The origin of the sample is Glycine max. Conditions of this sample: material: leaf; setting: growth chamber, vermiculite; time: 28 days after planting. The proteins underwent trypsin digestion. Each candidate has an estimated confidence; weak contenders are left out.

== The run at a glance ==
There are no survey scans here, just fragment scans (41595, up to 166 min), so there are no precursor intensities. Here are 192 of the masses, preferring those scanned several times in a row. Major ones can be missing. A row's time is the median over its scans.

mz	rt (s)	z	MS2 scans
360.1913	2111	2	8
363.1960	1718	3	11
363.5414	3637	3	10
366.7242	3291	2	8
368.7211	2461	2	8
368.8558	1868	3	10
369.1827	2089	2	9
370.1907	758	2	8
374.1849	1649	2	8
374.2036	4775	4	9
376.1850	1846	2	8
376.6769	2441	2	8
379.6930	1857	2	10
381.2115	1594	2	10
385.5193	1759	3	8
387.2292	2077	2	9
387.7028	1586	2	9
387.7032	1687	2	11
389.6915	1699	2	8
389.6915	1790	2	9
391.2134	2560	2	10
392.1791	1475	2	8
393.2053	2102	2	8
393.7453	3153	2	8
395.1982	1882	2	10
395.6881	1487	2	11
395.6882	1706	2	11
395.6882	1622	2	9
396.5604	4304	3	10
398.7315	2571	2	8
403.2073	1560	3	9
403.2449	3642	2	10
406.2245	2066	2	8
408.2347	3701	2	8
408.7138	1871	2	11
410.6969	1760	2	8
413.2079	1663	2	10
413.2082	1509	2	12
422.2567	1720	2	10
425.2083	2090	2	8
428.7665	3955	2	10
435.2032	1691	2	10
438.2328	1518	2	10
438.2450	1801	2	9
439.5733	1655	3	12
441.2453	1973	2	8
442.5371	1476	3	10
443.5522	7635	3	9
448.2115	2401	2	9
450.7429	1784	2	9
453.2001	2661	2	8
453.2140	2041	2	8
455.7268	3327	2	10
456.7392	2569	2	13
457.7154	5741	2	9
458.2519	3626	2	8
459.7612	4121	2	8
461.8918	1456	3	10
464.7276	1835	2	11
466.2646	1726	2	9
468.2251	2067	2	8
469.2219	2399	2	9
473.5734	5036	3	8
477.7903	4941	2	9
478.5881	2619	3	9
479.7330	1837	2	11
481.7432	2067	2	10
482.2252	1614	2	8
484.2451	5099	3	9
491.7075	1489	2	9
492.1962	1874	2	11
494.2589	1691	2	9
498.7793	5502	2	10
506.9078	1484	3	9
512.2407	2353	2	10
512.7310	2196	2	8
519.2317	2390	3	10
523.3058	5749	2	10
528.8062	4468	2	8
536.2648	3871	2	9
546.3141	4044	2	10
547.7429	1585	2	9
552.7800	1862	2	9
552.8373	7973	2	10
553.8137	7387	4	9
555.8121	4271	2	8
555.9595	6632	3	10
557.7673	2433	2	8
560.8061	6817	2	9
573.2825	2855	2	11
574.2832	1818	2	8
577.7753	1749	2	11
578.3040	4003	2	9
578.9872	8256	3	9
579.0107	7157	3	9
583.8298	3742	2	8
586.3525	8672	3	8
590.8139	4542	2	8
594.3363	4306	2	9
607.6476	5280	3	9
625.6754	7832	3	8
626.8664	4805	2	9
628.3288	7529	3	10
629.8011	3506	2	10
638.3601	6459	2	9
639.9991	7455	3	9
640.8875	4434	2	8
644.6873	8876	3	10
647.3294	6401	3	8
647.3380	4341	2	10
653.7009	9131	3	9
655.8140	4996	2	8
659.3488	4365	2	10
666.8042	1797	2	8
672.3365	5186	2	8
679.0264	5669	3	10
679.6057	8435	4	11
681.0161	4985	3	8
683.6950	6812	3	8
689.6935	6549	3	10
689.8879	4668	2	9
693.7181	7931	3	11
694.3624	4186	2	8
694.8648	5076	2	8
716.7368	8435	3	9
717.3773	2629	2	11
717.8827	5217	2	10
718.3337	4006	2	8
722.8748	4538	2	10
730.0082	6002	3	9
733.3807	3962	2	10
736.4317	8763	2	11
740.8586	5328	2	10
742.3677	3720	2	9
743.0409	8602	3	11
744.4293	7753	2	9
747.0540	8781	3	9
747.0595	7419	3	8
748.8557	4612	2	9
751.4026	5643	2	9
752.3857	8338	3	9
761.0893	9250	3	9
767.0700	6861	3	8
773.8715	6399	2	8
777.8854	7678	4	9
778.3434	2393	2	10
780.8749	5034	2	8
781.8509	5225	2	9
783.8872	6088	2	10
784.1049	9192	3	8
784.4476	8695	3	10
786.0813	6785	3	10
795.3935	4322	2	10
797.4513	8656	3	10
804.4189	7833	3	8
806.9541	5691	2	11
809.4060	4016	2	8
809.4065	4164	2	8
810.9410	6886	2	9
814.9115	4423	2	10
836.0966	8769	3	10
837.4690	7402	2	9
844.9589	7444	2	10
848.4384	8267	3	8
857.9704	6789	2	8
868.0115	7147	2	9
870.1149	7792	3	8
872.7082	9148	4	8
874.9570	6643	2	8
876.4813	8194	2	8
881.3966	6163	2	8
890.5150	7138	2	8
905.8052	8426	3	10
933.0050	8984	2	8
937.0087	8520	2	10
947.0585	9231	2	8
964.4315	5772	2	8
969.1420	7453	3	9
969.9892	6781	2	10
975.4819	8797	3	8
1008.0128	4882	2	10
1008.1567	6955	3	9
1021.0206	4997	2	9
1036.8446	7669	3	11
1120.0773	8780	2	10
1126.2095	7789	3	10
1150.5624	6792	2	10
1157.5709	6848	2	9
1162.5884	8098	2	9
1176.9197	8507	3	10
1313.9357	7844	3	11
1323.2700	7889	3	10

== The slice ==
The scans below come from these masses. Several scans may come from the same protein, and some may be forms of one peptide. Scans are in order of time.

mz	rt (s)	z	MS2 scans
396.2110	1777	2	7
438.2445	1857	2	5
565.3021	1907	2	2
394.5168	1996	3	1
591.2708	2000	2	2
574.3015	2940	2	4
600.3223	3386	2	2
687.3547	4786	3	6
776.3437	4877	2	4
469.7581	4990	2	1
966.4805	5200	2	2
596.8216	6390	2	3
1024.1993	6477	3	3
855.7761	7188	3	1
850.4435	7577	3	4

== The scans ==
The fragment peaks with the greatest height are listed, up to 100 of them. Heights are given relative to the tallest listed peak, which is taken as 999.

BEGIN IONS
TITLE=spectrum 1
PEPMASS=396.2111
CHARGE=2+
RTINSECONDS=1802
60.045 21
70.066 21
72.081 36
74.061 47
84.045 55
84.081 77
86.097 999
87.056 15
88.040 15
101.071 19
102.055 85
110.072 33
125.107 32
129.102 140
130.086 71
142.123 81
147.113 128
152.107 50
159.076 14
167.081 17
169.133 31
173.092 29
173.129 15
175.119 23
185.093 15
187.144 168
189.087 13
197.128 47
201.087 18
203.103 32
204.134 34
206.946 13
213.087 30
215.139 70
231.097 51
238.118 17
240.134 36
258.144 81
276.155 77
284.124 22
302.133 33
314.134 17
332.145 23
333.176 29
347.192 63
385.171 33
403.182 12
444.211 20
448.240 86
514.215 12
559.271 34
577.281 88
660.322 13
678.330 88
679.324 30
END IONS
Putative peptide: LTETAEK, probability 99%
Explained peaks:
74.061 immonium T
84.045 immonium E-18
84.081 immonium K-17
86.097 immonium L/I
102.055 immonium E
129.102 y1-18
130.086 y1-17
147.113 y1
173.092 internal TA
187.144 a2
197.128 b2-18
201.087 internal AE
203.103 internal TE-28
213.087 internal TE-18
215.139 b2
231.097 internal TE
258.144 y2-18
276.155 y2
284.124 internal ETA-18
302.133 internal ETA
314.134 internal TET-18
332.145 internal TET
347.192 y3
403.182 internal TETA
448.240 y4
559.271 y5-18
577.281 y5
660.322 y6-18
678.330 y6

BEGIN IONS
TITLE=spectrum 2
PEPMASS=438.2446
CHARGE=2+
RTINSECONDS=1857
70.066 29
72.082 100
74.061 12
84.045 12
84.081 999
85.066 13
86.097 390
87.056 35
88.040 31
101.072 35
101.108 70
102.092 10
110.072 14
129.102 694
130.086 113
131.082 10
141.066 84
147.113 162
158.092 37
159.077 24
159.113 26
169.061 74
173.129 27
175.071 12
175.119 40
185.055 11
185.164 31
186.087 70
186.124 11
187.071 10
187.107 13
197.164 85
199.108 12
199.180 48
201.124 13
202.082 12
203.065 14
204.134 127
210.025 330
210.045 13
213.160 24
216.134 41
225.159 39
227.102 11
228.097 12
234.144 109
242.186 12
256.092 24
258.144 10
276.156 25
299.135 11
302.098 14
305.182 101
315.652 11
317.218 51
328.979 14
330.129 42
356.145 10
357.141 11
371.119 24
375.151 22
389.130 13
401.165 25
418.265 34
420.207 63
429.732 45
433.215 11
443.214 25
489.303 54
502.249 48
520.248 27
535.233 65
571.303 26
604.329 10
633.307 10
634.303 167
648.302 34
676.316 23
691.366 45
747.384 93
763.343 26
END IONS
Putative peptide: KLVDDASK, probability 99%
Explained peaks:
72.082 immonium V
84.081 immonium K-17
86.097 immonium L/I
88.040 immonium D
101.108 a1
129.102 y1-18
130.086 y1-17
147.113 y1
216.134 y2-18
225.159 b2-17
234.144 y2
242.186 b2
302.098 internal DDA
305.182 y3
330.129 internal VDD
389.130 internal DDAS
401.165 internal VDDA
420.207 y4
429.732 p-17^2+
443.214 internal LVDD
535.233 y5
571.303 b5
634.303 y6
747.384 y7
Likely co-fragmented peptide: ANSDATLGK, charge 2, m/z 438.72; its peaks: b2 186.087, y2 204.134, y3 317.218, y4 418.265, y5 489.303, y6 604.329

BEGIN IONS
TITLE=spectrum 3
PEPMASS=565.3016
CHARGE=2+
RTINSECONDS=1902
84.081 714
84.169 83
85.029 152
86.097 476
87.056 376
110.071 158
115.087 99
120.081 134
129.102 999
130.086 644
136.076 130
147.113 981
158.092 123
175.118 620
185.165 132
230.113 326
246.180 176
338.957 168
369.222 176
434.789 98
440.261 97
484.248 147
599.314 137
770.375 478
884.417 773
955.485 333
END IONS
Putative peptide: VIRDDNGNVK, probability 90%
Explained peaks:
84.081 immonium K-17
86.097 immonium L/I
87.056 immonium N
129.102 y1-18
130.086 y1-17
147.113 y1
185.165 a2
246.180 y2
599.314 b5
770.375 b7
884.417 b8

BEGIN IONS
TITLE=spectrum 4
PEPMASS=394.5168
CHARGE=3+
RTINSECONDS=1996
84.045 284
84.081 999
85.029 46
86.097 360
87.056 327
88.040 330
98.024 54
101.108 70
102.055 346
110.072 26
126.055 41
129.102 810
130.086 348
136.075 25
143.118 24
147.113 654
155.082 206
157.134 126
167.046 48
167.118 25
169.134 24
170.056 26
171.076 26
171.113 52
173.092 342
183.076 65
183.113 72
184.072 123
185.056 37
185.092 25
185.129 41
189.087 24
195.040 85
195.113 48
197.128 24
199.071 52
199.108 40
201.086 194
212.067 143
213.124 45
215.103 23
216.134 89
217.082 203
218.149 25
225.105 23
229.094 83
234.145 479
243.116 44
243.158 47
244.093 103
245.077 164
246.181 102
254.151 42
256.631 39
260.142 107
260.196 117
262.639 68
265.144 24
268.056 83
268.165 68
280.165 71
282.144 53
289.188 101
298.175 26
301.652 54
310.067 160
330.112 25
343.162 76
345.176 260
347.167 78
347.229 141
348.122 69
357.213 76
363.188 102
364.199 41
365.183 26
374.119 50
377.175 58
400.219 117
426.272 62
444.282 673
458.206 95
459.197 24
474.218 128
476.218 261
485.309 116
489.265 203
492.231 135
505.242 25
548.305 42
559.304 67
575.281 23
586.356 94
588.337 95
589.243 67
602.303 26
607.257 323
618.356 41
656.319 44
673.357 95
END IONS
Putative peptide: KMSEVDEESK, probability 99%
Explained peaks:
84.045 immonium E-18
84.081 immonium K-17
88.040 immonium D
101.108 a1
102.055 immonium E
129.102 y1-18
130.086 y1-17
147.113 y1
173.092 y3-18^2+
216.134 y2-18
234.145 y2
243.116 b2-17
260.142 b2
330.112 internal MSE-18
345.176 y3-18
348.122 internal MSE
363.188 y3
374.119 internal DEE
458.206 b4-18
474.218 y4-18
476.218 b4
492.231 y4
575.281 b5
589.243 y5-18
607.257 y5

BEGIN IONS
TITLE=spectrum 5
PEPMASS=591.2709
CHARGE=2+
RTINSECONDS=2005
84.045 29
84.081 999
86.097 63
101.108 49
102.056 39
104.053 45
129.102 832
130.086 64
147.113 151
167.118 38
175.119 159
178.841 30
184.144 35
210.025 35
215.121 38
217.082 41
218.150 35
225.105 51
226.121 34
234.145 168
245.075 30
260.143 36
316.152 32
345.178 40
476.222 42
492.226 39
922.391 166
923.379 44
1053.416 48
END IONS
Same neutral mass as scan 4, at another charge and at about the same time. Recurring here: scan 4's b2, b4, y1, y2 and y4.
Putative peptide: KMSEVDEESK, probability 99%
Explained peaks:
84.045 immonium E-18
84.081 immonium K-17
101.108 a1
102.056 immonium E
104.053 immonium M
129.102 y1-18
130.086 y1-17
147.113 y1
234.145 y2
260.143 b2
316.152 internal SEV
345.178 y3-18
476.222 b4
492.226 y4
922.391 y8

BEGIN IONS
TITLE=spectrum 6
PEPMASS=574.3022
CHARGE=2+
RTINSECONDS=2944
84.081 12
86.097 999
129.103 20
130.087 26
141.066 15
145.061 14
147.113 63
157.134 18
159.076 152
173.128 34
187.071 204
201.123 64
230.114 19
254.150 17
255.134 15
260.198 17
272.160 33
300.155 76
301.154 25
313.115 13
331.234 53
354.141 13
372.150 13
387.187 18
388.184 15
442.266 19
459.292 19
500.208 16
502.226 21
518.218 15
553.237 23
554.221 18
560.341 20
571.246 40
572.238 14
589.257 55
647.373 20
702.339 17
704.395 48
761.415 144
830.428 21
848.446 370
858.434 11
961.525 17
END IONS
Putative peptide: DAISGGSTQAIK, probability 99%
Explained peaks:
84.081 immonium K-17
86.097 immonium L/I
129.103 y1-18
130.087 y1-17
145.061 internal SG
147.113 y1
159.076 a2
173.128 internal IS-28
187.071 b2
201.123 internal IS
230.114 internal TQ
260.198 y2
272.160 a3
300.155 b3
331.234 y3
387.187 b4
388.184 internal STQA
442.266 y4-17
459.292 y4
560.341 y5
647.373 y6
704.395 y7
761.415 y8
848.446 y9
961.525 y10

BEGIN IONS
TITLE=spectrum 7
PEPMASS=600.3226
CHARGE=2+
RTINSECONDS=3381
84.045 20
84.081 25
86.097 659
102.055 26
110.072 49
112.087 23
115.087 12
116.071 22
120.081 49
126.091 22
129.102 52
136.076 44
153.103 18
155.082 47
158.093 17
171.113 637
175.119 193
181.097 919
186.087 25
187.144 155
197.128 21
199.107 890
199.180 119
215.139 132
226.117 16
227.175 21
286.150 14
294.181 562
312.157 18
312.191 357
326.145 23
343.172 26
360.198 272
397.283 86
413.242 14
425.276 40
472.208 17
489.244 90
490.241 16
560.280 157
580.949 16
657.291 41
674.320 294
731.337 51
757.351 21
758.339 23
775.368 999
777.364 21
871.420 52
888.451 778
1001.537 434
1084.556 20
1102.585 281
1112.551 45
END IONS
Putative peptide: PTIITNAEGQR, probability 99%
Explained peaks:
84.045 immonium E-18
86.097 immonium L/I
102.055 immonium E
112.087 immonium R-17
158.093 y1-17
171.113 a2
175.119 y1
181.097 b2-18
186.087 internal NA
187.144 internal TI-28
197.128 internal TI-18
199.107 b2
199.180 internal II-28
215.139 internal TI
227.175 internal II
286.150 y2-17
294.181 b3-18
312.191 b3
343.172 y3-17
360.198 y3
397.283 a4
425.276 b4
489.244 y4
560.280 y5
657.291 y6-17
674.320 y6
757.351 y7-18
758.339 y7-17
775.368 y7
871.420 y8-17
888.451 y8
1001.537 y9
1102.585 y10

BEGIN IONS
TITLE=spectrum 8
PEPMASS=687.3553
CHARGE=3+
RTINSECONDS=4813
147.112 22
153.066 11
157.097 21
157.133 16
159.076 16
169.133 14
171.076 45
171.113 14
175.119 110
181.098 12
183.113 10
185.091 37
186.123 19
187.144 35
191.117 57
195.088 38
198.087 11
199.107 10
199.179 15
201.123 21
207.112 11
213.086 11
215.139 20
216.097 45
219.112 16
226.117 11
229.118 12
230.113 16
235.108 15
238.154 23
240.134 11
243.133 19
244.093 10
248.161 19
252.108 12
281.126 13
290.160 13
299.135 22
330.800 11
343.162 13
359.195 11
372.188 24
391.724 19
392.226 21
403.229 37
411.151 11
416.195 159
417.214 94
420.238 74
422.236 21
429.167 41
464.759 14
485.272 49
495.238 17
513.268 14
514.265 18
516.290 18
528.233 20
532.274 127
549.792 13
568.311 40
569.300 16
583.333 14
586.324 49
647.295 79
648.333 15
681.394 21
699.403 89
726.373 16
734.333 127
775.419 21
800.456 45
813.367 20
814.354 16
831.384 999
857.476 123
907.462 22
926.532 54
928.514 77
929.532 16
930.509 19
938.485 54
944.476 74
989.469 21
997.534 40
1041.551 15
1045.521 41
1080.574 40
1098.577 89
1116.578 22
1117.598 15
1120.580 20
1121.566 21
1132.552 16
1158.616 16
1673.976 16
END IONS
Putative peptide: KQDITITGASTLPSDEVER, probability 99%
Explained peaks:
157.097 internal PS-28
159.076 internal TG
175.119 y1
185.091 internal PS
187.144 internal IT-28
198.087 internal GAS-18
201.123 internal DI-28
215.139 internal IT
216.097 internal GAS
229.118 internal DI
230.113 internal TGA
240.134 b2-17
244.093 internal QD
372.188 b3
391.724 b7-18^2+
403.229 y3
416.195 y7^2+
420.238 b8-18^2+
464.759 b9^2+
485.272 b4
514.265 y4-18
528.233 internal PSDEV
532.274 y4
549.792 b11-18^2+
568.311 b5-18
569.300 b5-17
586.324 b5
647.295 y5
681.394 b6-18
699.403 b6
734.333 y6
800.456 b7
813.367 y7-18
814.354 y7-17
831.384 y7
857.476 b8
928.514 b9
944.476 y8
997.534 b10-18
1045.521 y9
1098.577 b11-18
1116.578 b11
1132.552 y10

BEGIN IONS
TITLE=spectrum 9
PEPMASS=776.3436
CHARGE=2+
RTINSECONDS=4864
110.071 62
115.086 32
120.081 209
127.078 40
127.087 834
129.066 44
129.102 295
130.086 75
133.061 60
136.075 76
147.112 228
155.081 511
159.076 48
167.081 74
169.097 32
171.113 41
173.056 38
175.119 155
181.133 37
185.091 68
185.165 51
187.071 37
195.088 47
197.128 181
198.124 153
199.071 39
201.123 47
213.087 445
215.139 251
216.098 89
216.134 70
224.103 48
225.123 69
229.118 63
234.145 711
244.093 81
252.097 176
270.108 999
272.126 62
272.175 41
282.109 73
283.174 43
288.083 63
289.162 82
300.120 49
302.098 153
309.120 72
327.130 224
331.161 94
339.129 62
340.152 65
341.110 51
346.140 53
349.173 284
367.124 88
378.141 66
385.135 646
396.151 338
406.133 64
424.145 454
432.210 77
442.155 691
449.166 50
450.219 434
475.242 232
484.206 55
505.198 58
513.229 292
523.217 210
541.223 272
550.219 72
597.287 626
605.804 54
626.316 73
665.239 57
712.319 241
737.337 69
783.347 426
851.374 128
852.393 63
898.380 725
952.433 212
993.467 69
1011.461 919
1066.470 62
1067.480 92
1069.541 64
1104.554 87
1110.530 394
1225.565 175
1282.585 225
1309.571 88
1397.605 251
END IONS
Putative peptide: GPDGDVIDADFTDSK, probability 99%
Explained peaks:
120.081 immonium F
127.087 a2
129.102 y1-18
130.086 y1-17
147.112 y1
155.081 b2
159.076 internal DA-28
173.056 internal DG
185.091 internal PD-28
187.071 internal DA
201.123 internal ID-28
213.087 internal PD
216.134 y2-18
229.118 internal ID
234.145 y2
252.097 b3-18
270.108 b3
272.126 internal GDV
288.083 internal DGD
302.098 internal DAD
309.120 b4-18
327.130 b4
331.161 y3-18
349.173 y3
385.135 internal PDGD
424.145 b5-18
432.210 y4-18
442.155 b5
449.166 internal DADF
450.219 y4
484.206 internal PDGDV
513.229 a6
523.217 b6-18
541.223 b6
597.287 y5
712.319 y6
783.347 y7
898.380 y8
1011.461 y9
1110.530 y10
1225.565 y11
1282.585 y12
1397.605 y13

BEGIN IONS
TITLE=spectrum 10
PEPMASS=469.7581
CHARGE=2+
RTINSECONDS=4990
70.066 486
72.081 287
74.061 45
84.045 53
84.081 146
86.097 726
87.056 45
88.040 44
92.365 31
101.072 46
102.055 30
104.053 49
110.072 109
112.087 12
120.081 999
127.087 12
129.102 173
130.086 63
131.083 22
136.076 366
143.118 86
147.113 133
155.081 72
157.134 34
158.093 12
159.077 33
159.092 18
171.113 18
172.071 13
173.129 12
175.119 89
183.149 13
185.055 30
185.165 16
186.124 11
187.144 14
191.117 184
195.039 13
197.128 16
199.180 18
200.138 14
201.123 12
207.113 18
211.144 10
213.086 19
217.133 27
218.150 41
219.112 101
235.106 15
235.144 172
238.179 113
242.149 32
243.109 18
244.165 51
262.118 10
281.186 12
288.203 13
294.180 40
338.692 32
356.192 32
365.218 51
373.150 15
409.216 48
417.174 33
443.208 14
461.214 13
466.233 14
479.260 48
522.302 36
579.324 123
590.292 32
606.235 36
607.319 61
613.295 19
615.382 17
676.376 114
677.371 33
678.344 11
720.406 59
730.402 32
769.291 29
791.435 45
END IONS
Putative peptide: FALQNFAK, probability 50% or FAIQNFAK, probability 50%
Explained peaks under the best match:
84.045 immonium Q-17
84.081 immonium K-17
86.097 immonium L/I
87.056 immonium N
101.072 immonium Q
120.081 immonium F
129.102 y1-18
130.086 y1-17
147.113 y1
191.117 a2
200.138 y2-18
201.123 y2-17
218.150 y2
219.112 b2
242.149 internal LQ
243.109 internal QN
262.118 internal NF
356.192 internal LQN
365.218 y3
461.214 internal QNFA
479.260 y4
590.292 y5-17
607.319 y5
720.406 y6
791.435 y7

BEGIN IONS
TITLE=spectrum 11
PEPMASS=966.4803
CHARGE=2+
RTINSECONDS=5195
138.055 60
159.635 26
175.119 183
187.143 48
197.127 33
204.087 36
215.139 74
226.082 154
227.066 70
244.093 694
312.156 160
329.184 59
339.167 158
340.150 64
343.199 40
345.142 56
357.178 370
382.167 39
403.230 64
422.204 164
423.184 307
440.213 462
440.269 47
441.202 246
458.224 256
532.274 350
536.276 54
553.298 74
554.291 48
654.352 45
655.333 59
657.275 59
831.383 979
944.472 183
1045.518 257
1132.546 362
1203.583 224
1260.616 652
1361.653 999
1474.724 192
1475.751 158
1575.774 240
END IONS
Against scan 8, the neutral mass is about 128.10 Da lighter. The peaks in common include that scan's y1, y3, y4, y7, y8, y9 and y10. Shifted by that mass: that scan's b3 to 244.093 (b2 here), b4 to 357.178 (b3 here), b5 to 458.224 (b4 here).
Putative peptide: QDITITGASTLPSDEVER, probability 99%
Explained peaks:
175.119 y1
187.143 internal IT-28
197.127 internal IT-18
215.139 internal IT
226.082 b2-18
227.066 b2-17
244.093 b2
329.184 a3
339.167 b3-18
340.150 b3-17
343.199 internal ITGA
357.178 b3
403.230 y3
440.213 b4-18
441.202 b4-17
458.224 b4
532.274 y4
553.298 b5-18
654.352 b6-18
655.333 b6-17
657.275 internal PSDEVE
831.383 y7
944.472 y8
1045.518 y9
1132.546 y10
1203.583 y11
1260.616 y12
1361.653 y13
1474.724 y14
1575.774 y15

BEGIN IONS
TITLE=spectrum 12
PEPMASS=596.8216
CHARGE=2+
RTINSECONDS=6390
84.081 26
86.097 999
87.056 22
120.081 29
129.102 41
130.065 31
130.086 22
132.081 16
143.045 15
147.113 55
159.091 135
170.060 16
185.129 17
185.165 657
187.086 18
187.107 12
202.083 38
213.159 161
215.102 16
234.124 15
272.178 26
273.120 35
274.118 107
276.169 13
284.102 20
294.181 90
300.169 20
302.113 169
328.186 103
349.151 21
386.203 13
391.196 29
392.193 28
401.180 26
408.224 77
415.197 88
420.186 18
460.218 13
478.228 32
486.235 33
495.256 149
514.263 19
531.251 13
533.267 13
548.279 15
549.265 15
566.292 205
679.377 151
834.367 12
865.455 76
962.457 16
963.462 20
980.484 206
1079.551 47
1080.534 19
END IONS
Putative peptide: IVDWLASNFK, probability 99%
Explained peaks:
84.081 immonium K-17
86.097 immonium L/I
87.056 immonium N
120.081 immonium F
129.102 y1-18
130.086 y1-17
147.113 y1
159.091 immonium W
185.129 internal LA
185.165 a2
187.107 internal VD-28
202.083 internal SN
213.159 b2
215.102 internal VD
272.178 internal WL-28
273.120 internal ASN
274.118 internal DW-28
276.169 y2-18
294.181 y2
300.169 internal WL
302.113 internal DW
328.186 b3
349.151 internal SNF
386.203 internal LASN
391.196 y3-17
401.180 internal VDW
408.224 y3
415.197 internal DWL
420.186 internal ASNF
478.228 y4-17
486.235 internal DWLA
495.256 y4
514.263 b4
548.279 y5-18
549.265 y5-17
566.292 y5
679.377 y6
865.455 y7
963.462 y8-17
980.484 y8
1079.551 y9

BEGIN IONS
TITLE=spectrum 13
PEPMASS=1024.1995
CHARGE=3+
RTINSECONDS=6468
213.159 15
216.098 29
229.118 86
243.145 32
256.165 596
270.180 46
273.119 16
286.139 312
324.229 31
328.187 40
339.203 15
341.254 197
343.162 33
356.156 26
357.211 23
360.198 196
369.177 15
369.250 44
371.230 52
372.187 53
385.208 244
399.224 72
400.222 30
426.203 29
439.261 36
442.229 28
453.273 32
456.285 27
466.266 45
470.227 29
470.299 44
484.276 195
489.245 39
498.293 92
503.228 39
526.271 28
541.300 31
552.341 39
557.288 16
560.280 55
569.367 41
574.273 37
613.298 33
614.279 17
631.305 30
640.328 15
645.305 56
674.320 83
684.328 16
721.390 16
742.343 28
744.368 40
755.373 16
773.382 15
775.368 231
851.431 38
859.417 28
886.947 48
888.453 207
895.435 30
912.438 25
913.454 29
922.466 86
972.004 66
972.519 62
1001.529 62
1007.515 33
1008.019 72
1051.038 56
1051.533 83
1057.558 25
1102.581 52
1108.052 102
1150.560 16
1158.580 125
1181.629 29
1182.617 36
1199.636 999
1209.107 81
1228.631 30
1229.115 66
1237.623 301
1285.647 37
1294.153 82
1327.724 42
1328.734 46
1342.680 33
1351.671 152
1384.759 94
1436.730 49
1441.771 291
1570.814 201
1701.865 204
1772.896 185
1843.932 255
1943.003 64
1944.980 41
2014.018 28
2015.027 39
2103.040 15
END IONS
Compared with scan 7, the neutral mass is about 1870.95 Da heavier. The peaks in common include scan 7's y3, y4, y5, y6, y7, y8, y9 and y10.
Putative peptide: VVGIDLGTTNSAVAAMEGGKPTIITNAEGQR, probability 99%
Explained peaks:
216.098 internal TN
229.118 internal ID
243.145 internal GGK
256.165 b3
270.180 internal VGI
273.119 internal NSA
286.139 internal GID
341.254 a4
360.198 y3
369.250 b4
372.187 internal NSAV
385.208 internal VGID
399.224 internal GIDL
466.266 b5-18
484.276 b5
489.245 y4
560.280 y5
674.320 y6
721.390 y14^2+
775.368 y7
851.431 y16^2+
886.947 y17^2+
888.453 y8
913.454 y18-18^2+
922.466 y18^2+
972.004 y19^2+
1001.529 y9
1007.515 y20^2+
1008.019 y20^2+ M+1
1051.038 y21^2+
1051.533 y21^2+ M+1
1057.558 b11
1102.581 y10
1108.052 y22^2+
1158.580 y23^2+
1181.629 y11-18
1182.617 y11-17
1199.636 y11
1209.107 y24^2+
1229.115 y25-17^2+
1237.623 y25^2+
1285.647 y26-17^2+
1294.153 y26^2+
1327.724 y12
1328.734 y12 M+1
1342.680 y27-18^2+
1351.671 y27^2+
1384.759 y13
1436.730 y29^2+
1441.771 y14
1570.814 y15
1701.865 y16
1772.896 y17
1843.932 y18
1943.003 y19
2014.018 y20
2015.027 y20 M+1

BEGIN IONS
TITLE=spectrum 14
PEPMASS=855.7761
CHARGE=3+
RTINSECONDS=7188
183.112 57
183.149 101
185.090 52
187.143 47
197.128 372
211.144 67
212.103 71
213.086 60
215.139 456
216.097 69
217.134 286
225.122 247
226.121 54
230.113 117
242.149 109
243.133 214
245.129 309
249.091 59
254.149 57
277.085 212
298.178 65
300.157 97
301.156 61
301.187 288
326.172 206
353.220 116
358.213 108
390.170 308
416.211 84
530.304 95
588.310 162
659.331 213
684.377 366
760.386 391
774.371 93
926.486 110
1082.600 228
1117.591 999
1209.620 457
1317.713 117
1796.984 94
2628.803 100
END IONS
Putative peptide: M(+15.99)ELSTLTQTNISLPFITATADGPK, probability 90%
Explained peaks:
183.149 internal LP-28
187.143 internal TL-28
197.128 internal TL-18
211.144 internal LP
212.103 internal TQ-18
213.086 b2-64
215.139 internal TL
216.097 internal TN
217.134 internal PF-28
225.122 internal EL-18
230.113 internal TQ
243.133 internal EL
245.129 internal PF
249.091 a2
277.085 b2
298.178 internal SLP
301.187 y3
326.172 b3-64
358.213 internal LPF
390.170 b3
416.211 y4
588.310 y6
659.331 y7
760.386 y8
774.371 b7-18
1117.591 y11
1209.620 y23^2+
1317.713 y13

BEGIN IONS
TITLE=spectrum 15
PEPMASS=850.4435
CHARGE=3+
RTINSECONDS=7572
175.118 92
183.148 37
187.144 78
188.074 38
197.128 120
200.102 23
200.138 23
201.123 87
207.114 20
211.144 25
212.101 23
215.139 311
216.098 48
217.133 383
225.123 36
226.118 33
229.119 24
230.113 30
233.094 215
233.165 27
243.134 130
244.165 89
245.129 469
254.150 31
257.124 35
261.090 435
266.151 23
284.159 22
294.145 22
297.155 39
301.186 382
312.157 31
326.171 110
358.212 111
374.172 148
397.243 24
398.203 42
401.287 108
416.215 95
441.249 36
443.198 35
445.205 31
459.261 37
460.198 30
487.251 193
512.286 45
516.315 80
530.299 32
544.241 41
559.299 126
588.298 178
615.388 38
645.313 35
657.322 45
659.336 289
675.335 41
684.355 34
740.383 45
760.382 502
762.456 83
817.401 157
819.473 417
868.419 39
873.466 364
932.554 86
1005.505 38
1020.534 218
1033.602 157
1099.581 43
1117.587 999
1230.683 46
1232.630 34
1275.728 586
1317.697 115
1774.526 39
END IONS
Relative to scan 14, this peptide measures about 16.00 Da lighter. Recurring here: that scan's y3, y4, y6, y7, y8, y11 and y13. Moved by the same mass: that scan's b2 to 261.090, b3 to 374.172.
Putative peptide: MELSTLTQTNISLPFITATADGPK, probability 99%
Explained peaks:
183.148 internal LP-28
187.144 internal TL-28
197.128 internal TL-18
201.123 internal LS
211.144 internal LP
212.101 internal TQ-18
215.139 internal TL
216.098 internal TN
217.133 internal PF-28
225.123 internal EL-18
230.113 internal TQ
233.094 a2
243.134 internal EL
244.165 y2
245.129 internal PF
261.090 b2
284.159 y3-17
301.186 y3
358.212 internal LPF
374.172 b3
398.203 y4-18
416.215 y4
443.198 b4-18
445.205 internal TQTN
459.261 internal PFIT
487.251 y5
530.299 internal PFITA
544.241 b5-18
559.299 y11^2+
588.298 y6
657.322 b6-18
659.336 y7
675.335 b6
760.382 y8
873.466 y9
1020.534 y10
1099.581 y11-18
1117.587 y11
1230.683 y12
1232.630 b11
1317.697 y13

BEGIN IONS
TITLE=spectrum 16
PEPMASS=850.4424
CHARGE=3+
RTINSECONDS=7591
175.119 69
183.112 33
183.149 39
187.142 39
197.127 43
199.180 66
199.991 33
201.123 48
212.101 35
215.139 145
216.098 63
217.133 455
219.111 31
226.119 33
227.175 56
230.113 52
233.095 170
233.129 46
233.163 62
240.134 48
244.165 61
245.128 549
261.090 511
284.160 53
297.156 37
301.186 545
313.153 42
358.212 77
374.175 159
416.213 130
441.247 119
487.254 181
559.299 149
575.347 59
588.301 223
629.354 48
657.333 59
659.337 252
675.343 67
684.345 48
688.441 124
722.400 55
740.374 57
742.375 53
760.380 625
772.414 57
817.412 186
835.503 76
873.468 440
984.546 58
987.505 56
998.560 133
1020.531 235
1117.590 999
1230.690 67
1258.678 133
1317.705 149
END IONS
The same precursor as scan 15 and at about the same time. The peaks in common include scan 15's y7, y8, y9, y10, y11, y11^2+, y12 and y13.
Putative peptide: MELSTLTQTNISLPFITATADGPK, probability 99%
Explained peaks:
183.112 internal LS-18
187.142 internal TL-28
197.127 internal TL-18
201.123 internal LS
215.139 internal TL
216.098 internal TN
217.133 internal PF-28
230.113 internal TQ
233.095 a2
244.165 y2
245.128 internal PF
261.090 b2
284.160 y3-17
301.186 y3
358.212 internal LPF
374.175 b3
416.213 y4
487.254 y5
559.299 y11^2+
588.301 y6
657.333 b6-18
659.337 y7
675.343 b6
742.375 y8-18
760.380 y8
873.468 y9
1020.531 y10
1117.590 y11
1230.690 y12
1317.705 y13

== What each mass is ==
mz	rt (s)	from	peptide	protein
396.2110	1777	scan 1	LTETAEK	Stromal 70 kDa heat shock-related protein, chloroplastic (I1MJU7)
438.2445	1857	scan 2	KLVDDASK	Stromal 70 kDa heat shock-related protein, chloroplastic (I1MJU7)
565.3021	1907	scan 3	VIRDDNGNVK	Stromal 70 kDa heat shock-related protein, chloroplastic (I1MJU7)
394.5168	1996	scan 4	KMSEVDEESK	Stromal 70 kDa heat shock-related protein, chloroplastic (I1MJU7)
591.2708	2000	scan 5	KMSEVDEESK	Stromal 70 kDa heat shock-related protein, chloroplastic (I1MJU7)
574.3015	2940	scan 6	DAISGGSTQAIK	Stromal 70 kDa heat shock-related protein, chloroplastic (I1MJU7)
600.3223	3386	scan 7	PTIITNAEGQR	Stromal 70 kDa heat shock-related protein, chloroplastic (I1MJU7)
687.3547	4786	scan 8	KQDITITGASTLPSDEVER	Stromal 70 kDa heat shock-related protein, chloroplastic (I1MJU7)
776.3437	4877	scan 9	GPDGDVIDADFTDSK	Stromal 70 kDa heat shock-related protein, chloroplastic (I1MJU7)
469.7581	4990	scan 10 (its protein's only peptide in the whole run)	FALQNFAK (I or L uncertain)	GrpE protein homolog (A0A0R0L372) (rests on one peptide)
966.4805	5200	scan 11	QDITITGASTLPSDEVER	Stromal 70 kDa heat shock-related protein, chloroplastic (I1MJU7)
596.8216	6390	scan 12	IVDWLASNFK	Stromal 70 kDa heat shock-related protein, chloroplastic (I1MJU7)
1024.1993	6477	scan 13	VVGIDLGTTNSAVAAMEGGKPTIITNAEGQR	Stromal 70 kDa heat shock-related protein, chloroplastic (I1MJU7)
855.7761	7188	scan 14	M(+15.99)ELSTLTQTNISLPFITATADGPK	Stromal 70 kDa heat shock-related protein, chloroplastic (I1MJU7)
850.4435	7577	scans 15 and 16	MELSTLTQTNISLPFITATADGPK	Stromal 70 kDa heat shock-related protein, chloroplastic (I1MJU7)

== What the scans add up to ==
- Scans 1, 2, 3, 4, 5, 6, 7, 8, 9, 11, 12, 13, 14, 15 and 16: 12 peptides of Stromal 70 kDa heat shock-related protein, chloroplastic (LOC100800698, I1MJU7). These scans cover residues 54-84, 126-135, 141-150, 172-179, 281-290, 307-313, 316-339, 541-559, 619-630 and 675-689 of its 689 residues.